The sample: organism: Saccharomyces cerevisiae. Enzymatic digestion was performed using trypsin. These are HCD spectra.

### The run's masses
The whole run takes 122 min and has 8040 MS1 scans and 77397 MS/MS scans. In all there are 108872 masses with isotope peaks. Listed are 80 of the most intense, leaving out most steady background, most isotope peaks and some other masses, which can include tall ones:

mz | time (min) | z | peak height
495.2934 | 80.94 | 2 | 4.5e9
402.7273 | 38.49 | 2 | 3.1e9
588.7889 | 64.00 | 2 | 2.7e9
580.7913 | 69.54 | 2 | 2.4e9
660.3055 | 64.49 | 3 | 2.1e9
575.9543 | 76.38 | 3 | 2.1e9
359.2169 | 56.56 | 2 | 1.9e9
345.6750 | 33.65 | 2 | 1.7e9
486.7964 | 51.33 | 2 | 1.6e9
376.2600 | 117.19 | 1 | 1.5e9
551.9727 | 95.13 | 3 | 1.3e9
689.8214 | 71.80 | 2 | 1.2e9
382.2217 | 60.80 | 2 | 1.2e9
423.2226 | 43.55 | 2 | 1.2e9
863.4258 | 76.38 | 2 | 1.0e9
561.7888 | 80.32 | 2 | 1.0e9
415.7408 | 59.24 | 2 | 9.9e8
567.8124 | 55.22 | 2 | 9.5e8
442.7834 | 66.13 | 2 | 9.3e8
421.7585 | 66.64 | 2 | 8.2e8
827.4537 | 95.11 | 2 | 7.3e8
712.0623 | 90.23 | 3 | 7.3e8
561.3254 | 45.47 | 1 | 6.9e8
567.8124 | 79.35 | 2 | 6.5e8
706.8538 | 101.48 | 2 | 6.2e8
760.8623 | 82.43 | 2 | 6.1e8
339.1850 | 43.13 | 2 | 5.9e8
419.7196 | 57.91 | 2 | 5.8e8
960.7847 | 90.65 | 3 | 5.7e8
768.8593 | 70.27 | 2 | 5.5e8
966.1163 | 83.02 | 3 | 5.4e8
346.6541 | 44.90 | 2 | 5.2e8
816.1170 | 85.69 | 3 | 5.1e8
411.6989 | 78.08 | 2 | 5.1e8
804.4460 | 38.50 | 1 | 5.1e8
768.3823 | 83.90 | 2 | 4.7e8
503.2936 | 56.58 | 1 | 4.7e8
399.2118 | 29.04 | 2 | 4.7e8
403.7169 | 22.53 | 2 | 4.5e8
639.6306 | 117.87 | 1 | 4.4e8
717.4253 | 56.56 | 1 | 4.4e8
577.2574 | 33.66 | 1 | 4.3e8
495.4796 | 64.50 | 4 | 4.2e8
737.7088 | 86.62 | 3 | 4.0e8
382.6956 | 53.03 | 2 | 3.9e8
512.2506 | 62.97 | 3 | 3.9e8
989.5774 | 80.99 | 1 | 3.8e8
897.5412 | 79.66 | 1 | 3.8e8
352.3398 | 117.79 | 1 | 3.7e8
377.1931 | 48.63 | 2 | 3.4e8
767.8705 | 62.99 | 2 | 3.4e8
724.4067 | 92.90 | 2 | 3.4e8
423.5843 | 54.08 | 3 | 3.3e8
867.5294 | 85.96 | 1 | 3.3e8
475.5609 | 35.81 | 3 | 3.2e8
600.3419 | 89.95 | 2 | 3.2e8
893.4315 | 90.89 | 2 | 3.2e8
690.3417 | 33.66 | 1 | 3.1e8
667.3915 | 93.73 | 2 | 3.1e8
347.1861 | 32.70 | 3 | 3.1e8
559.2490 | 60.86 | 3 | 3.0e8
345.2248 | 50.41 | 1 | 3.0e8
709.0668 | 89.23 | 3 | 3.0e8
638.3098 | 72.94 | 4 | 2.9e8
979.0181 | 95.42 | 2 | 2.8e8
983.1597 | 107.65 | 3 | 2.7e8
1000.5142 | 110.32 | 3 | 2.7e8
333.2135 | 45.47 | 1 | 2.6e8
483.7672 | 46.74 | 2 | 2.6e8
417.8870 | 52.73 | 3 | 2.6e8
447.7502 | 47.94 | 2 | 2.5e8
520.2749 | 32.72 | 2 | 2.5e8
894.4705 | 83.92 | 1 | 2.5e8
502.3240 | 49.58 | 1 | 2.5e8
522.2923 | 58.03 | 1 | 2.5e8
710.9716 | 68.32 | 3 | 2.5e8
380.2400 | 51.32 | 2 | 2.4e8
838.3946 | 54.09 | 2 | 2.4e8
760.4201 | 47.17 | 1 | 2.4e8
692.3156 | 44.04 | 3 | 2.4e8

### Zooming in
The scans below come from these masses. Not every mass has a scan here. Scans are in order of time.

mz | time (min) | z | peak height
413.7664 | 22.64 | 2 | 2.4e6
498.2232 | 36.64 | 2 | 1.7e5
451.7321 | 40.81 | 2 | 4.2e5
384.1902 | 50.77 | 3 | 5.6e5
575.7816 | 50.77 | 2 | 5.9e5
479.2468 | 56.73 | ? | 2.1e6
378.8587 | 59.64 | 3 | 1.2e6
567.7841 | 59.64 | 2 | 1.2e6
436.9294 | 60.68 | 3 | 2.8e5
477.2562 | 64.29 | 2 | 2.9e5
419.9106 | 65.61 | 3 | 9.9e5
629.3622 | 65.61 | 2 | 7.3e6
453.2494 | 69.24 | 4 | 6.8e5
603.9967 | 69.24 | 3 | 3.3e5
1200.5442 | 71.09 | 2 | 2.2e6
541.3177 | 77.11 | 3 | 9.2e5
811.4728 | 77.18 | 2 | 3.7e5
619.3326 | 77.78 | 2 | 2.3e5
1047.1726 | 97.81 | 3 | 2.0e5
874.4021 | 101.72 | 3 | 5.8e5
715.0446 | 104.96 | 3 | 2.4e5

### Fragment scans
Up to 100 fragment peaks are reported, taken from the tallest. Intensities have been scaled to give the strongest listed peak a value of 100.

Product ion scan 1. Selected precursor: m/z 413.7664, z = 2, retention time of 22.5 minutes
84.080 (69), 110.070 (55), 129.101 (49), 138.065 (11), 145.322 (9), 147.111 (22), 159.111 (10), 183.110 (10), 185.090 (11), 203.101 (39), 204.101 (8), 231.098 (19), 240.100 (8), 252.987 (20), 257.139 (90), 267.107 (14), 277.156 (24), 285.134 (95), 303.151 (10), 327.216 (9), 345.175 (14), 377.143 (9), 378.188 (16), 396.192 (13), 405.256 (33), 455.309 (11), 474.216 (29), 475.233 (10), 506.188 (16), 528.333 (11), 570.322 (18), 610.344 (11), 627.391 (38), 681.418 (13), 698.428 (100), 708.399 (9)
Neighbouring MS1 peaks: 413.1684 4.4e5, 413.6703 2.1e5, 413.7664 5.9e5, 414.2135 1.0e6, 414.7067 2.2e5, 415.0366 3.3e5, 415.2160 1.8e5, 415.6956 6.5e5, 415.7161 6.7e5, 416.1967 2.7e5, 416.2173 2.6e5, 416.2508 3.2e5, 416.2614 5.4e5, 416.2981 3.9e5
Candidate peptides:
* KAVRPQK [0.98]
Peak identities: Imm-K-NH3 84.080, y1-H2O 129.101, y1 147.111, b2-NH3 183.110, AVR internal 327.216, parent-NH3^2 405.256, b4 455.309, y4 528.333, y5 627.391, y6-NH3 681.418, y6 698.428

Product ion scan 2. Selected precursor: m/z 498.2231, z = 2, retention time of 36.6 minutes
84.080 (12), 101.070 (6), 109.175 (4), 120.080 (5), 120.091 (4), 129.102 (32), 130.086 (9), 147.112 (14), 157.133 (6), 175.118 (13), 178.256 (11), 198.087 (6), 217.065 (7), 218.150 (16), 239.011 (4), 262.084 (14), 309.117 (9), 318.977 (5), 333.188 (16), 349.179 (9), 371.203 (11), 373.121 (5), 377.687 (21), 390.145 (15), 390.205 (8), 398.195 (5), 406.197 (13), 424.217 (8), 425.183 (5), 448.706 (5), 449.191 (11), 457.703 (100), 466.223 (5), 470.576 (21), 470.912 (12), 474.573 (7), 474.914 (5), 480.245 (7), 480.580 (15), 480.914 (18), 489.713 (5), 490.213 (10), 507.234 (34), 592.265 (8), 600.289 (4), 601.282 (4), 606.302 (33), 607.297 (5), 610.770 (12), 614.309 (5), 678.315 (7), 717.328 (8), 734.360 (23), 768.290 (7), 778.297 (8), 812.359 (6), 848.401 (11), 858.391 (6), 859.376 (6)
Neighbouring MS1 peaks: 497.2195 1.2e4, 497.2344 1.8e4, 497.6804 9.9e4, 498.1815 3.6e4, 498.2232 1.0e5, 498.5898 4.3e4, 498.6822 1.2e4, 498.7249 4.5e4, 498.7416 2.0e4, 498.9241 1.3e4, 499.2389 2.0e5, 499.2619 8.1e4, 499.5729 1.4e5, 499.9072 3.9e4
Candidate peptides:
* M[+15.9949]NQVC[+71.0371]GTR [0.90]
Peak identities: Imm-Q 101.070, y1 175.118, b2-CH4SO 198.087, b2 262.084, y3 333.188, b3-NH3 373.121, b3 390.145, parent-CH4SO^2 466.223, parent-NH3^2 489.713, y4 507.234, y5 606.302, y6-NH3 717.328, y6 734.360, y7 848.401

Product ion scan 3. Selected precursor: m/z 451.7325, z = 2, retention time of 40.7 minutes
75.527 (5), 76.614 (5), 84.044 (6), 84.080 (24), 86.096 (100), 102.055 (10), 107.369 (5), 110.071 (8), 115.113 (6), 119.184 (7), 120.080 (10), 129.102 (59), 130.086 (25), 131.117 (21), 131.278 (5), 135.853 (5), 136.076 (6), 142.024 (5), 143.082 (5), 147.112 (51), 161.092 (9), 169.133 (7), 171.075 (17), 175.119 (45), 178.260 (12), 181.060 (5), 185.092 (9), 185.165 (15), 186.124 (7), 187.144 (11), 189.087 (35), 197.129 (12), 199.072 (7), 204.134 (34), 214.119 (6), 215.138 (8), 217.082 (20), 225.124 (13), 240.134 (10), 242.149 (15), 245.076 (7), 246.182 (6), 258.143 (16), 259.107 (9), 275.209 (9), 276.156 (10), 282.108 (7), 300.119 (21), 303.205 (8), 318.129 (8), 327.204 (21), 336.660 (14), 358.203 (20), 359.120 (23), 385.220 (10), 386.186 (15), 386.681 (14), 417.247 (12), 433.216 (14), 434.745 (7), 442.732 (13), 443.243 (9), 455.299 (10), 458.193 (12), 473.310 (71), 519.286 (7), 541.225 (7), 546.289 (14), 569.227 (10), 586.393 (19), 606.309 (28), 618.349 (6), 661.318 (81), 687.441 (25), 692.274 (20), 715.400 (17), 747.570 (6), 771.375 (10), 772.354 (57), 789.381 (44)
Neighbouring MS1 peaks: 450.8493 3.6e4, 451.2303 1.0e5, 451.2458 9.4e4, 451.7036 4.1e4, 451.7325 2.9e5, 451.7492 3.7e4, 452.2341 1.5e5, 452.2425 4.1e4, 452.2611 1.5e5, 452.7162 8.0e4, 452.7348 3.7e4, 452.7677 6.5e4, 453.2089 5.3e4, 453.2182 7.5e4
Candidate peptides:
* IQDENVGK [0.99]
Peak identities: Imm-E-H2O 84.044, Imm-K-NH3 84.080, Imm-L/I 86.096, Imm-E 102.055, y1-H2O 129.102, y1-NH3 130.086, y1 147.112, y2-H2O 186.124, y2 204.134, b2-NH3 225.124, b2 242.149, y3 303.205, DEN internal 359.120, y7-H2O^2 386.186, y7-NH3^2 386.681, y4 417.247, parent-H2O^2 442.732, DENV internal 458.193, y5 546.289, y6 661.318, y7-H2O 771.375, y7-NH3 772.354, y7 789.381

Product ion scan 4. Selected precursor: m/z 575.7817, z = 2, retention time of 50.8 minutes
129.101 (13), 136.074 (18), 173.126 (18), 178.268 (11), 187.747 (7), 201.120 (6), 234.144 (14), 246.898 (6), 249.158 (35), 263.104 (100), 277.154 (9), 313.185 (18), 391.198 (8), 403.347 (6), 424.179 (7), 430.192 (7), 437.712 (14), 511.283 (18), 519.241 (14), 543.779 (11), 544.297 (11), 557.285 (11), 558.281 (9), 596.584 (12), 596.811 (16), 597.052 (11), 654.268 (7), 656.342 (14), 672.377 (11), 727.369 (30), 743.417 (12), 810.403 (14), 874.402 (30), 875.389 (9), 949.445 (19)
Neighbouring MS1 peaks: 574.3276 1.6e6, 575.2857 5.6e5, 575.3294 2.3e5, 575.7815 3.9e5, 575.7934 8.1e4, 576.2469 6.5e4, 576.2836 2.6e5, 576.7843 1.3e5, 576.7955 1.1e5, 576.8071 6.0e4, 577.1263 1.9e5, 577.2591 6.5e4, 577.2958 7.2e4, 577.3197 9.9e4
Candidate peptides:
* LYM(ox)AGDHISK [0.99]
Peak identities: y1-H2O 129.101, Imm-Y 136.074, y2 234.144, a2 249.158, b2 277.154, y8^2 437.712, y9^2 519.241, parent-CH4SO^2 543.779, y6 656.342, y7 727.369, y8-CH4SO 810.403, y8 874.402

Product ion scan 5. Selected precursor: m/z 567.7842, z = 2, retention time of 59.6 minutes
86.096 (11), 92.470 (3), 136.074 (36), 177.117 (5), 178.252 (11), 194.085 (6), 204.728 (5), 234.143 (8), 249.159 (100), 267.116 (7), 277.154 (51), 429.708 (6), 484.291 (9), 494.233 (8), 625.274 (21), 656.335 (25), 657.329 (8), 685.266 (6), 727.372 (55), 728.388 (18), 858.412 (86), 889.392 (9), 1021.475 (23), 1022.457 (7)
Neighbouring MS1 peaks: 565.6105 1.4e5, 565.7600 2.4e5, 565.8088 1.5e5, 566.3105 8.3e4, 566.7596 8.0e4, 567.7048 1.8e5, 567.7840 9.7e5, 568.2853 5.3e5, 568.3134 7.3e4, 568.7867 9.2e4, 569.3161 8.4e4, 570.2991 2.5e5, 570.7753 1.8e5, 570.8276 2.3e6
Compared with scan 4, this peptide measures about 15.99 Da lighter. The peaks in common include that scan's b2, y2, y6 and y7. Shifted by that mass, divided by the ion's charge: that scan's y8 to 858.412, y8^2 to 429.708.
Candidate peptides:
* LYMAGDHISK [0.99]
Peak identities: Imm-L/I 86.096, Imm-Y 136.074, y2 234.143, a2 249.159, b2 277.154, y8^2 429.708, y4 484.291, y6 656.335, y7 727.372, y8 858.412, y9 1021.475

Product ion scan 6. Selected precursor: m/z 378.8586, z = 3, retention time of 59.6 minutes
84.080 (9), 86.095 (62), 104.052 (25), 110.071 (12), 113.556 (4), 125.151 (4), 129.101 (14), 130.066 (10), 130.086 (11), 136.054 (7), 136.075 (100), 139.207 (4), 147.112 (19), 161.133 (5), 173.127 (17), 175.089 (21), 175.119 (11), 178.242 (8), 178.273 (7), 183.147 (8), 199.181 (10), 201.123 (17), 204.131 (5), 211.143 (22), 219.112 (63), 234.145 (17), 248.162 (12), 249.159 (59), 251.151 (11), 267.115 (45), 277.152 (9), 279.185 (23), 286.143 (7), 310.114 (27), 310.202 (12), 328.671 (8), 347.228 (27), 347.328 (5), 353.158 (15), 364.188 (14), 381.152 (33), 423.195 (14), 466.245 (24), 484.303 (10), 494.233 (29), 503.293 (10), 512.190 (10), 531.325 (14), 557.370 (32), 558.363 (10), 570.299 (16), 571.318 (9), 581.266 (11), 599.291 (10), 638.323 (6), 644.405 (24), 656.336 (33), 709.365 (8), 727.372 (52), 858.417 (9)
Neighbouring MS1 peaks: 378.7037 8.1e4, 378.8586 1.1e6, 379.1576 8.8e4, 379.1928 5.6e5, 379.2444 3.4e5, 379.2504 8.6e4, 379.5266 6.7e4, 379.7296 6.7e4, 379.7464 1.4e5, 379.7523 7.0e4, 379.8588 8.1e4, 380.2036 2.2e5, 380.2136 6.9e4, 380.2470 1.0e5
Same neutral mass as scan 5, at another charge and at about the same time. Shared peaks include that scan's b2, y2, y6, y7 and y8.
Candidate peptides:
* LYMAGDHISK [0.99]
Peak identities: Imm-K-NH3 84.080, Imm-L/I 86.095, Imm-M 104.052, Imm-H 110.071, y1-H2O 129.101, y1-NH3 130.086, Imm-Y 136.075, y1 147.112, IS-CO internal 173.127, IS internal 201.123, y2 234.145, a2 249.159, HI internal 251.151, b2 277.152, GDH internal 310.114, y6^2 328.671, y3 347.228, y7^2 364.188, AGDH internal 381.152, GDHI internal 423.195, y6-H2O 638.323, y6 656.336, y7-H2O 709.365, y7 727.372, y8 858.417

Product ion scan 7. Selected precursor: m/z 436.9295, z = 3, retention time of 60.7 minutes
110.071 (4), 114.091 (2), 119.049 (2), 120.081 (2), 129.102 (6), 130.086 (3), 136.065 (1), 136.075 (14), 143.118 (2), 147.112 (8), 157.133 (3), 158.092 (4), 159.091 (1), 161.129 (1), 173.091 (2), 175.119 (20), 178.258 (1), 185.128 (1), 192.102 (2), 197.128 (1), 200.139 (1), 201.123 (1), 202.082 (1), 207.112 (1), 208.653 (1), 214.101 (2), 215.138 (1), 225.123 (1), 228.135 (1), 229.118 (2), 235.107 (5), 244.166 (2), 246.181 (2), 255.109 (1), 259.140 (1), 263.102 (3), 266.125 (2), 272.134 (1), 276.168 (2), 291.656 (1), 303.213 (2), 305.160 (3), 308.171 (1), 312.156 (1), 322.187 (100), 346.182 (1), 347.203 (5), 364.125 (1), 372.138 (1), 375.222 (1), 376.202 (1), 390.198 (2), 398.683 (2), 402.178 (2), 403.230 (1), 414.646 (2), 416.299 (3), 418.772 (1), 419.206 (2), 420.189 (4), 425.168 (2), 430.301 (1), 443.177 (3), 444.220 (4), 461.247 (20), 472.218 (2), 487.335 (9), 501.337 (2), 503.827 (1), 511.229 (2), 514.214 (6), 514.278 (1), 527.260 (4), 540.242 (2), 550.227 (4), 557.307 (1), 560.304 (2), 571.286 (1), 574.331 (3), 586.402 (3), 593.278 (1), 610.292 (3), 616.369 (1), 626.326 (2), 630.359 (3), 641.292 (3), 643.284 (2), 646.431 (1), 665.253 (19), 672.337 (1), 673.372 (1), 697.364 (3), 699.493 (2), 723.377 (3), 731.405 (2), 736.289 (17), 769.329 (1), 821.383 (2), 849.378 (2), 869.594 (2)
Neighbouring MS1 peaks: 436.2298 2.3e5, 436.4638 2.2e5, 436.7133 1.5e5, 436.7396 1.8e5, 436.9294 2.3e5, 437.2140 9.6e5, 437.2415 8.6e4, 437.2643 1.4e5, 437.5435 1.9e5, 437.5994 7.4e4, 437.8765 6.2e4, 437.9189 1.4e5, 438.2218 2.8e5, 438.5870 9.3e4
Candidate peptides:
* SNTHAVLVALKR [0.99]
Peak identities: Imm-H 110.071, y1-NH3 158.092, y1 175.119, y3-NH3^2 200.139, b2 202.082, y3^2 208.653, y2 303.213, y3 416.299, y4 487.335, y9^2 503.827, b5 511.229, y5 586.402, b6 610.292, y6 699.493, b7 723.377, y8 869.594

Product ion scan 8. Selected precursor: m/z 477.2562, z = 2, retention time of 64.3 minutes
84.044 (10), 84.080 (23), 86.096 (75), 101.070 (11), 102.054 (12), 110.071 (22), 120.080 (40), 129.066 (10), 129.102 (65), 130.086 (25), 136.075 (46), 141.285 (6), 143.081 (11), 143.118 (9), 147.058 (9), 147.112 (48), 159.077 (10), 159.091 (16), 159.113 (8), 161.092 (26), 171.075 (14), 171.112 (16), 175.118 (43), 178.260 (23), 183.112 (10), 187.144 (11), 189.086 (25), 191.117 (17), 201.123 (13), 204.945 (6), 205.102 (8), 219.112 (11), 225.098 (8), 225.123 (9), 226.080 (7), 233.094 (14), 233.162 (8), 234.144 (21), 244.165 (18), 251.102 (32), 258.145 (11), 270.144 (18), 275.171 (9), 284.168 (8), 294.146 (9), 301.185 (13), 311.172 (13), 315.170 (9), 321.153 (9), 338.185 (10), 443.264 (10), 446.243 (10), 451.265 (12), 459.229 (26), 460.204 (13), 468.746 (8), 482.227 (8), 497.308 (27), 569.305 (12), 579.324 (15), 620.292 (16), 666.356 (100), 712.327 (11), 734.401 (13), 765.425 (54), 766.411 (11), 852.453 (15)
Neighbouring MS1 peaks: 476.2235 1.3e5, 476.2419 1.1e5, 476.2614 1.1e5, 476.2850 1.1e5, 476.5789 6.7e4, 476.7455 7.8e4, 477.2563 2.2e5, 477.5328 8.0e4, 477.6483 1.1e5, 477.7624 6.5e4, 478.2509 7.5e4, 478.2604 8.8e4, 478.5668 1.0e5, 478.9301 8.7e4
Candidate peptides:
* TSVSQLYR [0.99]
Peak identities: Imm-Q-NH3 84.044, Imm-L/I 86.096, Imm-Q 101.070, Imm-Y 136.075, a2 161.092, b2-H2O 171.075, y1 175.118, b2 189.086, b3-H2O 270.144, y2-NH3 321.153, y2 338.185, y3 451.265, parent-NH3^2 468.746, y4 579.324, y5 666.356, y6 765.425, y7 852.453

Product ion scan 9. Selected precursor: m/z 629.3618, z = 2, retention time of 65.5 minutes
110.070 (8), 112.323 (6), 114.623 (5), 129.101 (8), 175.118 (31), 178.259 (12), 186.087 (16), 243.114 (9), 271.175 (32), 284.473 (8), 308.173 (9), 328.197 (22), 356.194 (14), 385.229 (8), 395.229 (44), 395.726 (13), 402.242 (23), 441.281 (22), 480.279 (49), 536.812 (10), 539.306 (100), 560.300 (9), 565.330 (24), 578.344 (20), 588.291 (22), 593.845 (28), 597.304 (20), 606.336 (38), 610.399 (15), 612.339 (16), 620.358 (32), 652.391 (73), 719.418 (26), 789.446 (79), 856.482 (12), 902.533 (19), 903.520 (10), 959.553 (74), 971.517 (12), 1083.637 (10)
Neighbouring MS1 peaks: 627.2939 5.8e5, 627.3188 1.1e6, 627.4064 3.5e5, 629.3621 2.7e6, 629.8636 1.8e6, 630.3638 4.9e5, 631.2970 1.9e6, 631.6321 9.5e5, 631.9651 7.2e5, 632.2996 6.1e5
Candidate peptides:
* AGGIGLHIHNIR [0.99]
Peak identities: Imm-H 110.070, y1 175.118, b3 186.087, y2-NH3 271.175, GLH internal 308.173, a5 328.197, b5 356.194, y6^2 395.229, y3 402.242, y8^2 480.279, y4 539.306, y10^2 565.330, a7 578.344, y11^2 593.845, b7 606.336, parent-H2O^2 620.358, y5 652.391, b8 719.418, y6 789.446, b9 856.482, y7 902.533, y8 959.553

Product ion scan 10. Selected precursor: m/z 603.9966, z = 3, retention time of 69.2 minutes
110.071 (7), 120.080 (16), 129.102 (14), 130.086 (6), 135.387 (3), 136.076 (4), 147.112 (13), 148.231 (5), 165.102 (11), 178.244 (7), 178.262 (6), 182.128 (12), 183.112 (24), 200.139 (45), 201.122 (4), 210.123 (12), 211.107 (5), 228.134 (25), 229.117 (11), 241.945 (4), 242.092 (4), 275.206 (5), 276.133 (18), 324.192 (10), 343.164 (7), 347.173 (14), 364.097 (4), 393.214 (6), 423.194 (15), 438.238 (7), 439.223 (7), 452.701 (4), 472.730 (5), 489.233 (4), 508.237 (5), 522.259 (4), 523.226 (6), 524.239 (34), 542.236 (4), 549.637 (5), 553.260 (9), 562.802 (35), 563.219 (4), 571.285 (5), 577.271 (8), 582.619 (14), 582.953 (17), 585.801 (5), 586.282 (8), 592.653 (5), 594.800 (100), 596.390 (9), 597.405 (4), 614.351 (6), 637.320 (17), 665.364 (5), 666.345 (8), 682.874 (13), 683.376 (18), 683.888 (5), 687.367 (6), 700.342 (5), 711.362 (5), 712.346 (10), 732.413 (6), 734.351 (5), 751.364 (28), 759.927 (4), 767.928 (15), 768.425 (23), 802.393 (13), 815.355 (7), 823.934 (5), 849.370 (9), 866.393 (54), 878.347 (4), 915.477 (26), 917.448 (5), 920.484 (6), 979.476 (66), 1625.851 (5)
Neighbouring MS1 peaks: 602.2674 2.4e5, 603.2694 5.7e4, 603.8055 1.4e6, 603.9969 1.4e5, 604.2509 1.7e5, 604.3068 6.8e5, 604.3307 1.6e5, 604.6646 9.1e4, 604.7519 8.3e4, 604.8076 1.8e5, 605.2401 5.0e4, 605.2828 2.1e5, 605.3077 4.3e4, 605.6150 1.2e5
Candidate peptides:
* FQAVHEFQNLHALKK [0.90]
Peak identities: Imm-H 110.071, Imm-F 120.080, y1-H2O 129.102, y1-NH3 130.086, y1 147.112, y2 275.206, b2 276.133, b3 347.173, y5 596.390, y10^2 614.351, y11^2 682.874, b6 712.346, y12^2 732.413, y13^2 767.928, y13^2+i 768.425, b14-NH3^2 823.934
Likely also present: QVLDNLTM(ox)EK, 2+, precursor 603.81. Ions: b2 228.134, y3 423.194, y4 524.239, y5 637.320, b6 683.376, y6 751.364, y7 866.393, y8 979.476

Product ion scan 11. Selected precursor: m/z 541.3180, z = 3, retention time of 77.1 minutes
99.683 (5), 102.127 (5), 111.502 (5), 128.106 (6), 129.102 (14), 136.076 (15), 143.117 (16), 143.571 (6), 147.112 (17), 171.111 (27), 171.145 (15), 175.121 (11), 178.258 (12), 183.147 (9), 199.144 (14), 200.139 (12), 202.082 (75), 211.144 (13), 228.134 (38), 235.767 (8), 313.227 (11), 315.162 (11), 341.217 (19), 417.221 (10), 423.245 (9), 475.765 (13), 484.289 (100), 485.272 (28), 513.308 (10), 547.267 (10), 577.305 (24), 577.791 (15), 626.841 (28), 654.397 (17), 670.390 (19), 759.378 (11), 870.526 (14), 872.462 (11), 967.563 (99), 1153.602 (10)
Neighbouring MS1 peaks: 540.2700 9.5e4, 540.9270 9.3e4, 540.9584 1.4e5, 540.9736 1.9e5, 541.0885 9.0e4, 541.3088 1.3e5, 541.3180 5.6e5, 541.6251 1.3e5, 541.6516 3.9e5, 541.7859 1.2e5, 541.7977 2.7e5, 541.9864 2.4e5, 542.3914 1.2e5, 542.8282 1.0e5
Candidate peptides:
* SNLGGIIPTVNGKPVR [0.85]
Peak identities: LG-CO internal 143.117, LG internal 171.111, y1 175.121, NL-CO internal 200.139, b2 202.082, IP internal 211.144, NL internal 228.134, b3 315.162, LGGI internal 341.217, y9-NH3^2 475.765, y9^2 484.289, y13^2 654.397, y6 670.390, y8 870.526, y9 967.563

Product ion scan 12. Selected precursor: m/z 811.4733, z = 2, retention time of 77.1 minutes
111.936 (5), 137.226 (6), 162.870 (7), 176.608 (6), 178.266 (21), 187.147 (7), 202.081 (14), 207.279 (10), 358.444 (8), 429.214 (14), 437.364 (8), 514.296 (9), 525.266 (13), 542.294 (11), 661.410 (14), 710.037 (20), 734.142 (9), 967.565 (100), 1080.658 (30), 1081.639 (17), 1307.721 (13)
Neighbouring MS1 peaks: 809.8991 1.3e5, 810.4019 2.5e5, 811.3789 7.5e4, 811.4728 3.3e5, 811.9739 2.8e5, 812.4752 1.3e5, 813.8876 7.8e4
Candidate peptides:
* SNLGGIIPTVNGKPVR [0.90]
Peak identities: b2 202.081, b5 429.214, a6 514.296, b6-NH3 525.266, b6 542.294, y9 967.565, y10 1080.658

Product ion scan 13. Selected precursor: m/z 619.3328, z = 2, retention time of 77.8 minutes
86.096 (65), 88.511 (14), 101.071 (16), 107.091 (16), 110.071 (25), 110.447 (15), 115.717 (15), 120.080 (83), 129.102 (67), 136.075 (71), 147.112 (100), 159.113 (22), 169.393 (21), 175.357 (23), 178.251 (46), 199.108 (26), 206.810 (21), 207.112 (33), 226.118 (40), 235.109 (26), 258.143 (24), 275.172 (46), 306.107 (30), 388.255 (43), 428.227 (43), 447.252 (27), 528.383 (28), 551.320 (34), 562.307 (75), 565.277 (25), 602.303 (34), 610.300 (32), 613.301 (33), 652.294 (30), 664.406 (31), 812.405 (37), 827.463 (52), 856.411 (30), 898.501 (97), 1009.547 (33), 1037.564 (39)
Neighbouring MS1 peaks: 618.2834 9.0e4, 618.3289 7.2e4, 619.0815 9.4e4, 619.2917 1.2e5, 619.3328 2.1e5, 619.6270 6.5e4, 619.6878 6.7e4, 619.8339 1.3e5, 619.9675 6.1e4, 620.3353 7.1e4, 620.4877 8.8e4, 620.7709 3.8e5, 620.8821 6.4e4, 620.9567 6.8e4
Candidate peptides:
* NPQAYLYLQK [0.99]
Peak identities: Imm-L/I 86.096, Imm-Q 101.071, y1-H2O 129.102, Imm-Y 136.075, y1 147.112, AY-CO internal 207.112, PQ internal 226.118, AY internal 235.109, y2-NH3 258.143, y2 275.172, y3 388.255, y4 551.320, y9^2 562.307, y5 664.406, y6 827.463, y7 898.501, y8-NH3 1009.547

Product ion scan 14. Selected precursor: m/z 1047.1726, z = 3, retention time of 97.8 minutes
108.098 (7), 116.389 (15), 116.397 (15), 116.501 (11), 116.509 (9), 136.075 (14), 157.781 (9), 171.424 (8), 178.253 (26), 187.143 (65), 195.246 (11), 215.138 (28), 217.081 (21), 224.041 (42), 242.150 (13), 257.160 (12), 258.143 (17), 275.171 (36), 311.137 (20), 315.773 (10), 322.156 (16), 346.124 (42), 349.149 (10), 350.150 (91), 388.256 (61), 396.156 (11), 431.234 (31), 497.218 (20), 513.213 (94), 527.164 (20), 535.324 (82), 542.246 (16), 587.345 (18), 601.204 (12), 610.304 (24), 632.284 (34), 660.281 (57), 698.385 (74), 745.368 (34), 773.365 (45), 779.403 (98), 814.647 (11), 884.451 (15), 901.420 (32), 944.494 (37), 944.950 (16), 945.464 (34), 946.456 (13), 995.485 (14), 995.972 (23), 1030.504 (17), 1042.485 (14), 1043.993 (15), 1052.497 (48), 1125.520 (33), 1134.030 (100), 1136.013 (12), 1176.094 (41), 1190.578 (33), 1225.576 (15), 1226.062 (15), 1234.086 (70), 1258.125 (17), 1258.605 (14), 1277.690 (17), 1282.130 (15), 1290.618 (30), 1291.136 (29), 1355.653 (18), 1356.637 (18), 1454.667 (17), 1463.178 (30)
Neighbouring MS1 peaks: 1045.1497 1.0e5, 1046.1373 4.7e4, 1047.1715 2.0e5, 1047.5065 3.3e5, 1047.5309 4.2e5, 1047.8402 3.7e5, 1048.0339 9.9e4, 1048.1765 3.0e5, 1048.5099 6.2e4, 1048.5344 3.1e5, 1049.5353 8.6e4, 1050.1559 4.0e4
Candidate peptides:
* TISEELSIYNTSEDGIQTVDELRDQQR [0.90]
Peak identities: Imm-Y 136.075, a2 187.143, b2 215.138, SEE internal 346.124, y3 431.234, b5-H2O 542.246, y13^2 779.403, y15^2 901.420, y7 944.494, y16^2 944.950, y17^2 995.485, y8-NH3 1042.485, y18-NH3^2 1043.993, y18^2 1052.497, y19-NH3^2 1125.520, y19^2 1134.030, y20^2 1190.578, y21-NH3^2 1225.576, y21^2 1234.086, y22-NH3^2 1282.130, y22^2 1290.618, y25-NH3^2 1454.667, y25^2 1463.178

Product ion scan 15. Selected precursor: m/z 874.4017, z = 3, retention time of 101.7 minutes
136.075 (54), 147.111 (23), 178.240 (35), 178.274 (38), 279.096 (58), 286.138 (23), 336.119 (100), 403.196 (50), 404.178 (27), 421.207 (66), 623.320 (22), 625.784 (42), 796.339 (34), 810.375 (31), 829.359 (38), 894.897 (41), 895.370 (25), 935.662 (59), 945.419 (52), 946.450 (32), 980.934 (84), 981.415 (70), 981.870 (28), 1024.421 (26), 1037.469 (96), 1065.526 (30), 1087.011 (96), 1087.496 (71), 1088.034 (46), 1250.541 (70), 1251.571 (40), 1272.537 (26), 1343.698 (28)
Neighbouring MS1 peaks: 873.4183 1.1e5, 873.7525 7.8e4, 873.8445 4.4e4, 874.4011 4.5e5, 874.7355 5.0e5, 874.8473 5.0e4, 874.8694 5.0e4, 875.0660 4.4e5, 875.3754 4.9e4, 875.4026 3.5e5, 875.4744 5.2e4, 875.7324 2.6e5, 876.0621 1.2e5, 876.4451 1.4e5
Candidate peptides:
* YDGIVLATMGAGSLPEEVNETC(pam)MK and a sodium ion in place of a proton (+21.982 Da), position not fixed by the fragments [0.40]
Peak identities: Imm-Y 136.075, y1 147.111, b2 279.096, b3 336.119, y6 796.339, y15^2 829.359, y16^2 894.897, y17^2 945.419, y18^2 980.934, y19^2 1037.469, y20^2 1087.011, y10 1272.537

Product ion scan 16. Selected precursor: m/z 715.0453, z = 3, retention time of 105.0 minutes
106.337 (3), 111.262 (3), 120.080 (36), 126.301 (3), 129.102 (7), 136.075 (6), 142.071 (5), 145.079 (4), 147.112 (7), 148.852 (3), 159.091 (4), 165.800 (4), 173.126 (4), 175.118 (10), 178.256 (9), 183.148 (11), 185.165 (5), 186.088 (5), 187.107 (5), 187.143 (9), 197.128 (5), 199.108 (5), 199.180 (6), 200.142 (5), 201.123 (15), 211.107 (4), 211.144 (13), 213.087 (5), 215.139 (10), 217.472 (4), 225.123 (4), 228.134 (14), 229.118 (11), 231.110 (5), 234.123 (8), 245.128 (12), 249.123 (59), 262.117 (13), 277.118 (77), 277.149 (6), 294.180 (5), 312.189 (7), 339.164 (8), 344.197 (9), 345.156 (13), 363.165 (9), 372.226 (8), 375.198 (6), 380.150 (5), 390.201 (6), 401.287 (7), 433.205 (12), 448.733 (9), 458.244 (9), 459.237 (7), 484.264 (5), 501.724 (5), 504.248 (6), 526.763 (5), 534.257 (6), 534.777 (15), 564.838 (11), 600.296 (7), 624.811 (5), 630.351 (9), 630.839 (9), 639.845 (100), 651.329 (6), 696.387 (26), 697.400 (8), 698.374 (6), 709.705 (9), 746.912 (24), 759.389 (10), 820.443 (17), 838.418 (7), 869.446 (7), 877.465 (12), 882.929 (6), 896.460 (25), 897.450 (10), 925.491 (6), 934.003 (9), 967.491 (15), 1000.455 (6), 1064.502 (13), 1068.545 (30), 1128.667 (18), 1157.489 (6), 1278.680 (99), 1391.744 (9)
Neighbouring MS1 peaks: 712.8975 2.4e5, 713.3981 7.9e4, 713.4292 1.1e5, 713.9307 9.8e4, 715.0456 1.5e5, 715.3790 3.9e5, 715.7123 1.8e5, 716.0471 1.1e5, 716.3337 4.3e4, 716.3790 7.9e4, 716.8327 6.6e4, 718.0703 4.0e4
Candidate peptides:
* FELNFTLPITAHENDLIR [0.99]
Peak identities: Imm-F 120.080, y1 175.118, LP-CO internal 183.148, TL-CO internal 187.143, TL-H2O internal 197.128, DL-CO internal 201.123, LP internal 211.144, TL internal 215.139, LN internal 228.134, DL internal 229.118, NF-CO internal 234.123, a2 249.123, NF internal 262.117, b2 277.118, NFT-H2O internal 345.156, NFT internal 363.165, b3 390.201, y3 401.287, y7^2 448.733, b4 504.248, y9^2 534.777, y5 630.351, y11-H2O^2 630.839, y11^2 639.845, y12^2 696.387, y13^2 746.912, y6 759.389, y14^2 820.443, y15^2 877.465, y7 896.460, y16-NH3^2 925.491, y16^2 934.003, y8 967.491, y9 1068.545, y11 1278.680, y12 1391.744

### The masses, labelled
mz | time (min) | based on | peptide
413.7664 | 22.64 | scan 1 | KAVRPQK
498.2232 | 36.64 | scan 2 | M[+15.9949]NQVC[+71.0371]GTR
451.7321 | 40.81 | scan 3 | IQDENVGK
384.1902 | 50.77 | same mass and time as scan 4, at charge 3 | LYM(ox)AGDHISK
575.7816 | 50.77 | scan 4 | LYM(ox)AGDHISK
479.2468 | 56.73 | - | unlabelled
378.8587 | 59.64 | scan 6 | LYMAGDHISK
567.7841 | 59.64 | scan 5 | LYMAGDHISK
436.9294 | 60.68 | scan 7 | SNTHAVLVALKR
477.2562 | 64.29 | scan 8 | TSVSQLYR
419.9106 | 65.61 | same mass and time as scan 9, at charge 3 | AGGIGLHIHNIR
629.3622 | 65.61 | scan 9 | AGGIGLHIHNIR
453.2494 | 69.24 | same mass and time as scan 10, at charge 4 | FQAVHEFQNLHALKK
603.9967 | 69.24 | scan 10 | FQAVHEFQNLHALKK
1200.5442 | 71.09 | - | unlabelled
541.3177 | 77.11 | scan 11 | SNLGGIIPTVNGKPVR
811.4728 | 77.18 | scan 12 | SNLGGIIPTVNGKPVR
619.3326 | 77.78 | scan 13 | NPQAYLYLQK
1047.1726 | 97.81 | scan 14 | TISEELSIYNTSEDGIQTVDELRDQQR
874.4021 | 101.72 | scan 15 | YDGIVLATMGAGSLPEEVNETC(pam)MK plus a sodium ion in place of a proton (+21.982 Da), site not determined (only a guess)
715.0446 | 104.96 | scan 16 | FELNFTLPITAHENDLIR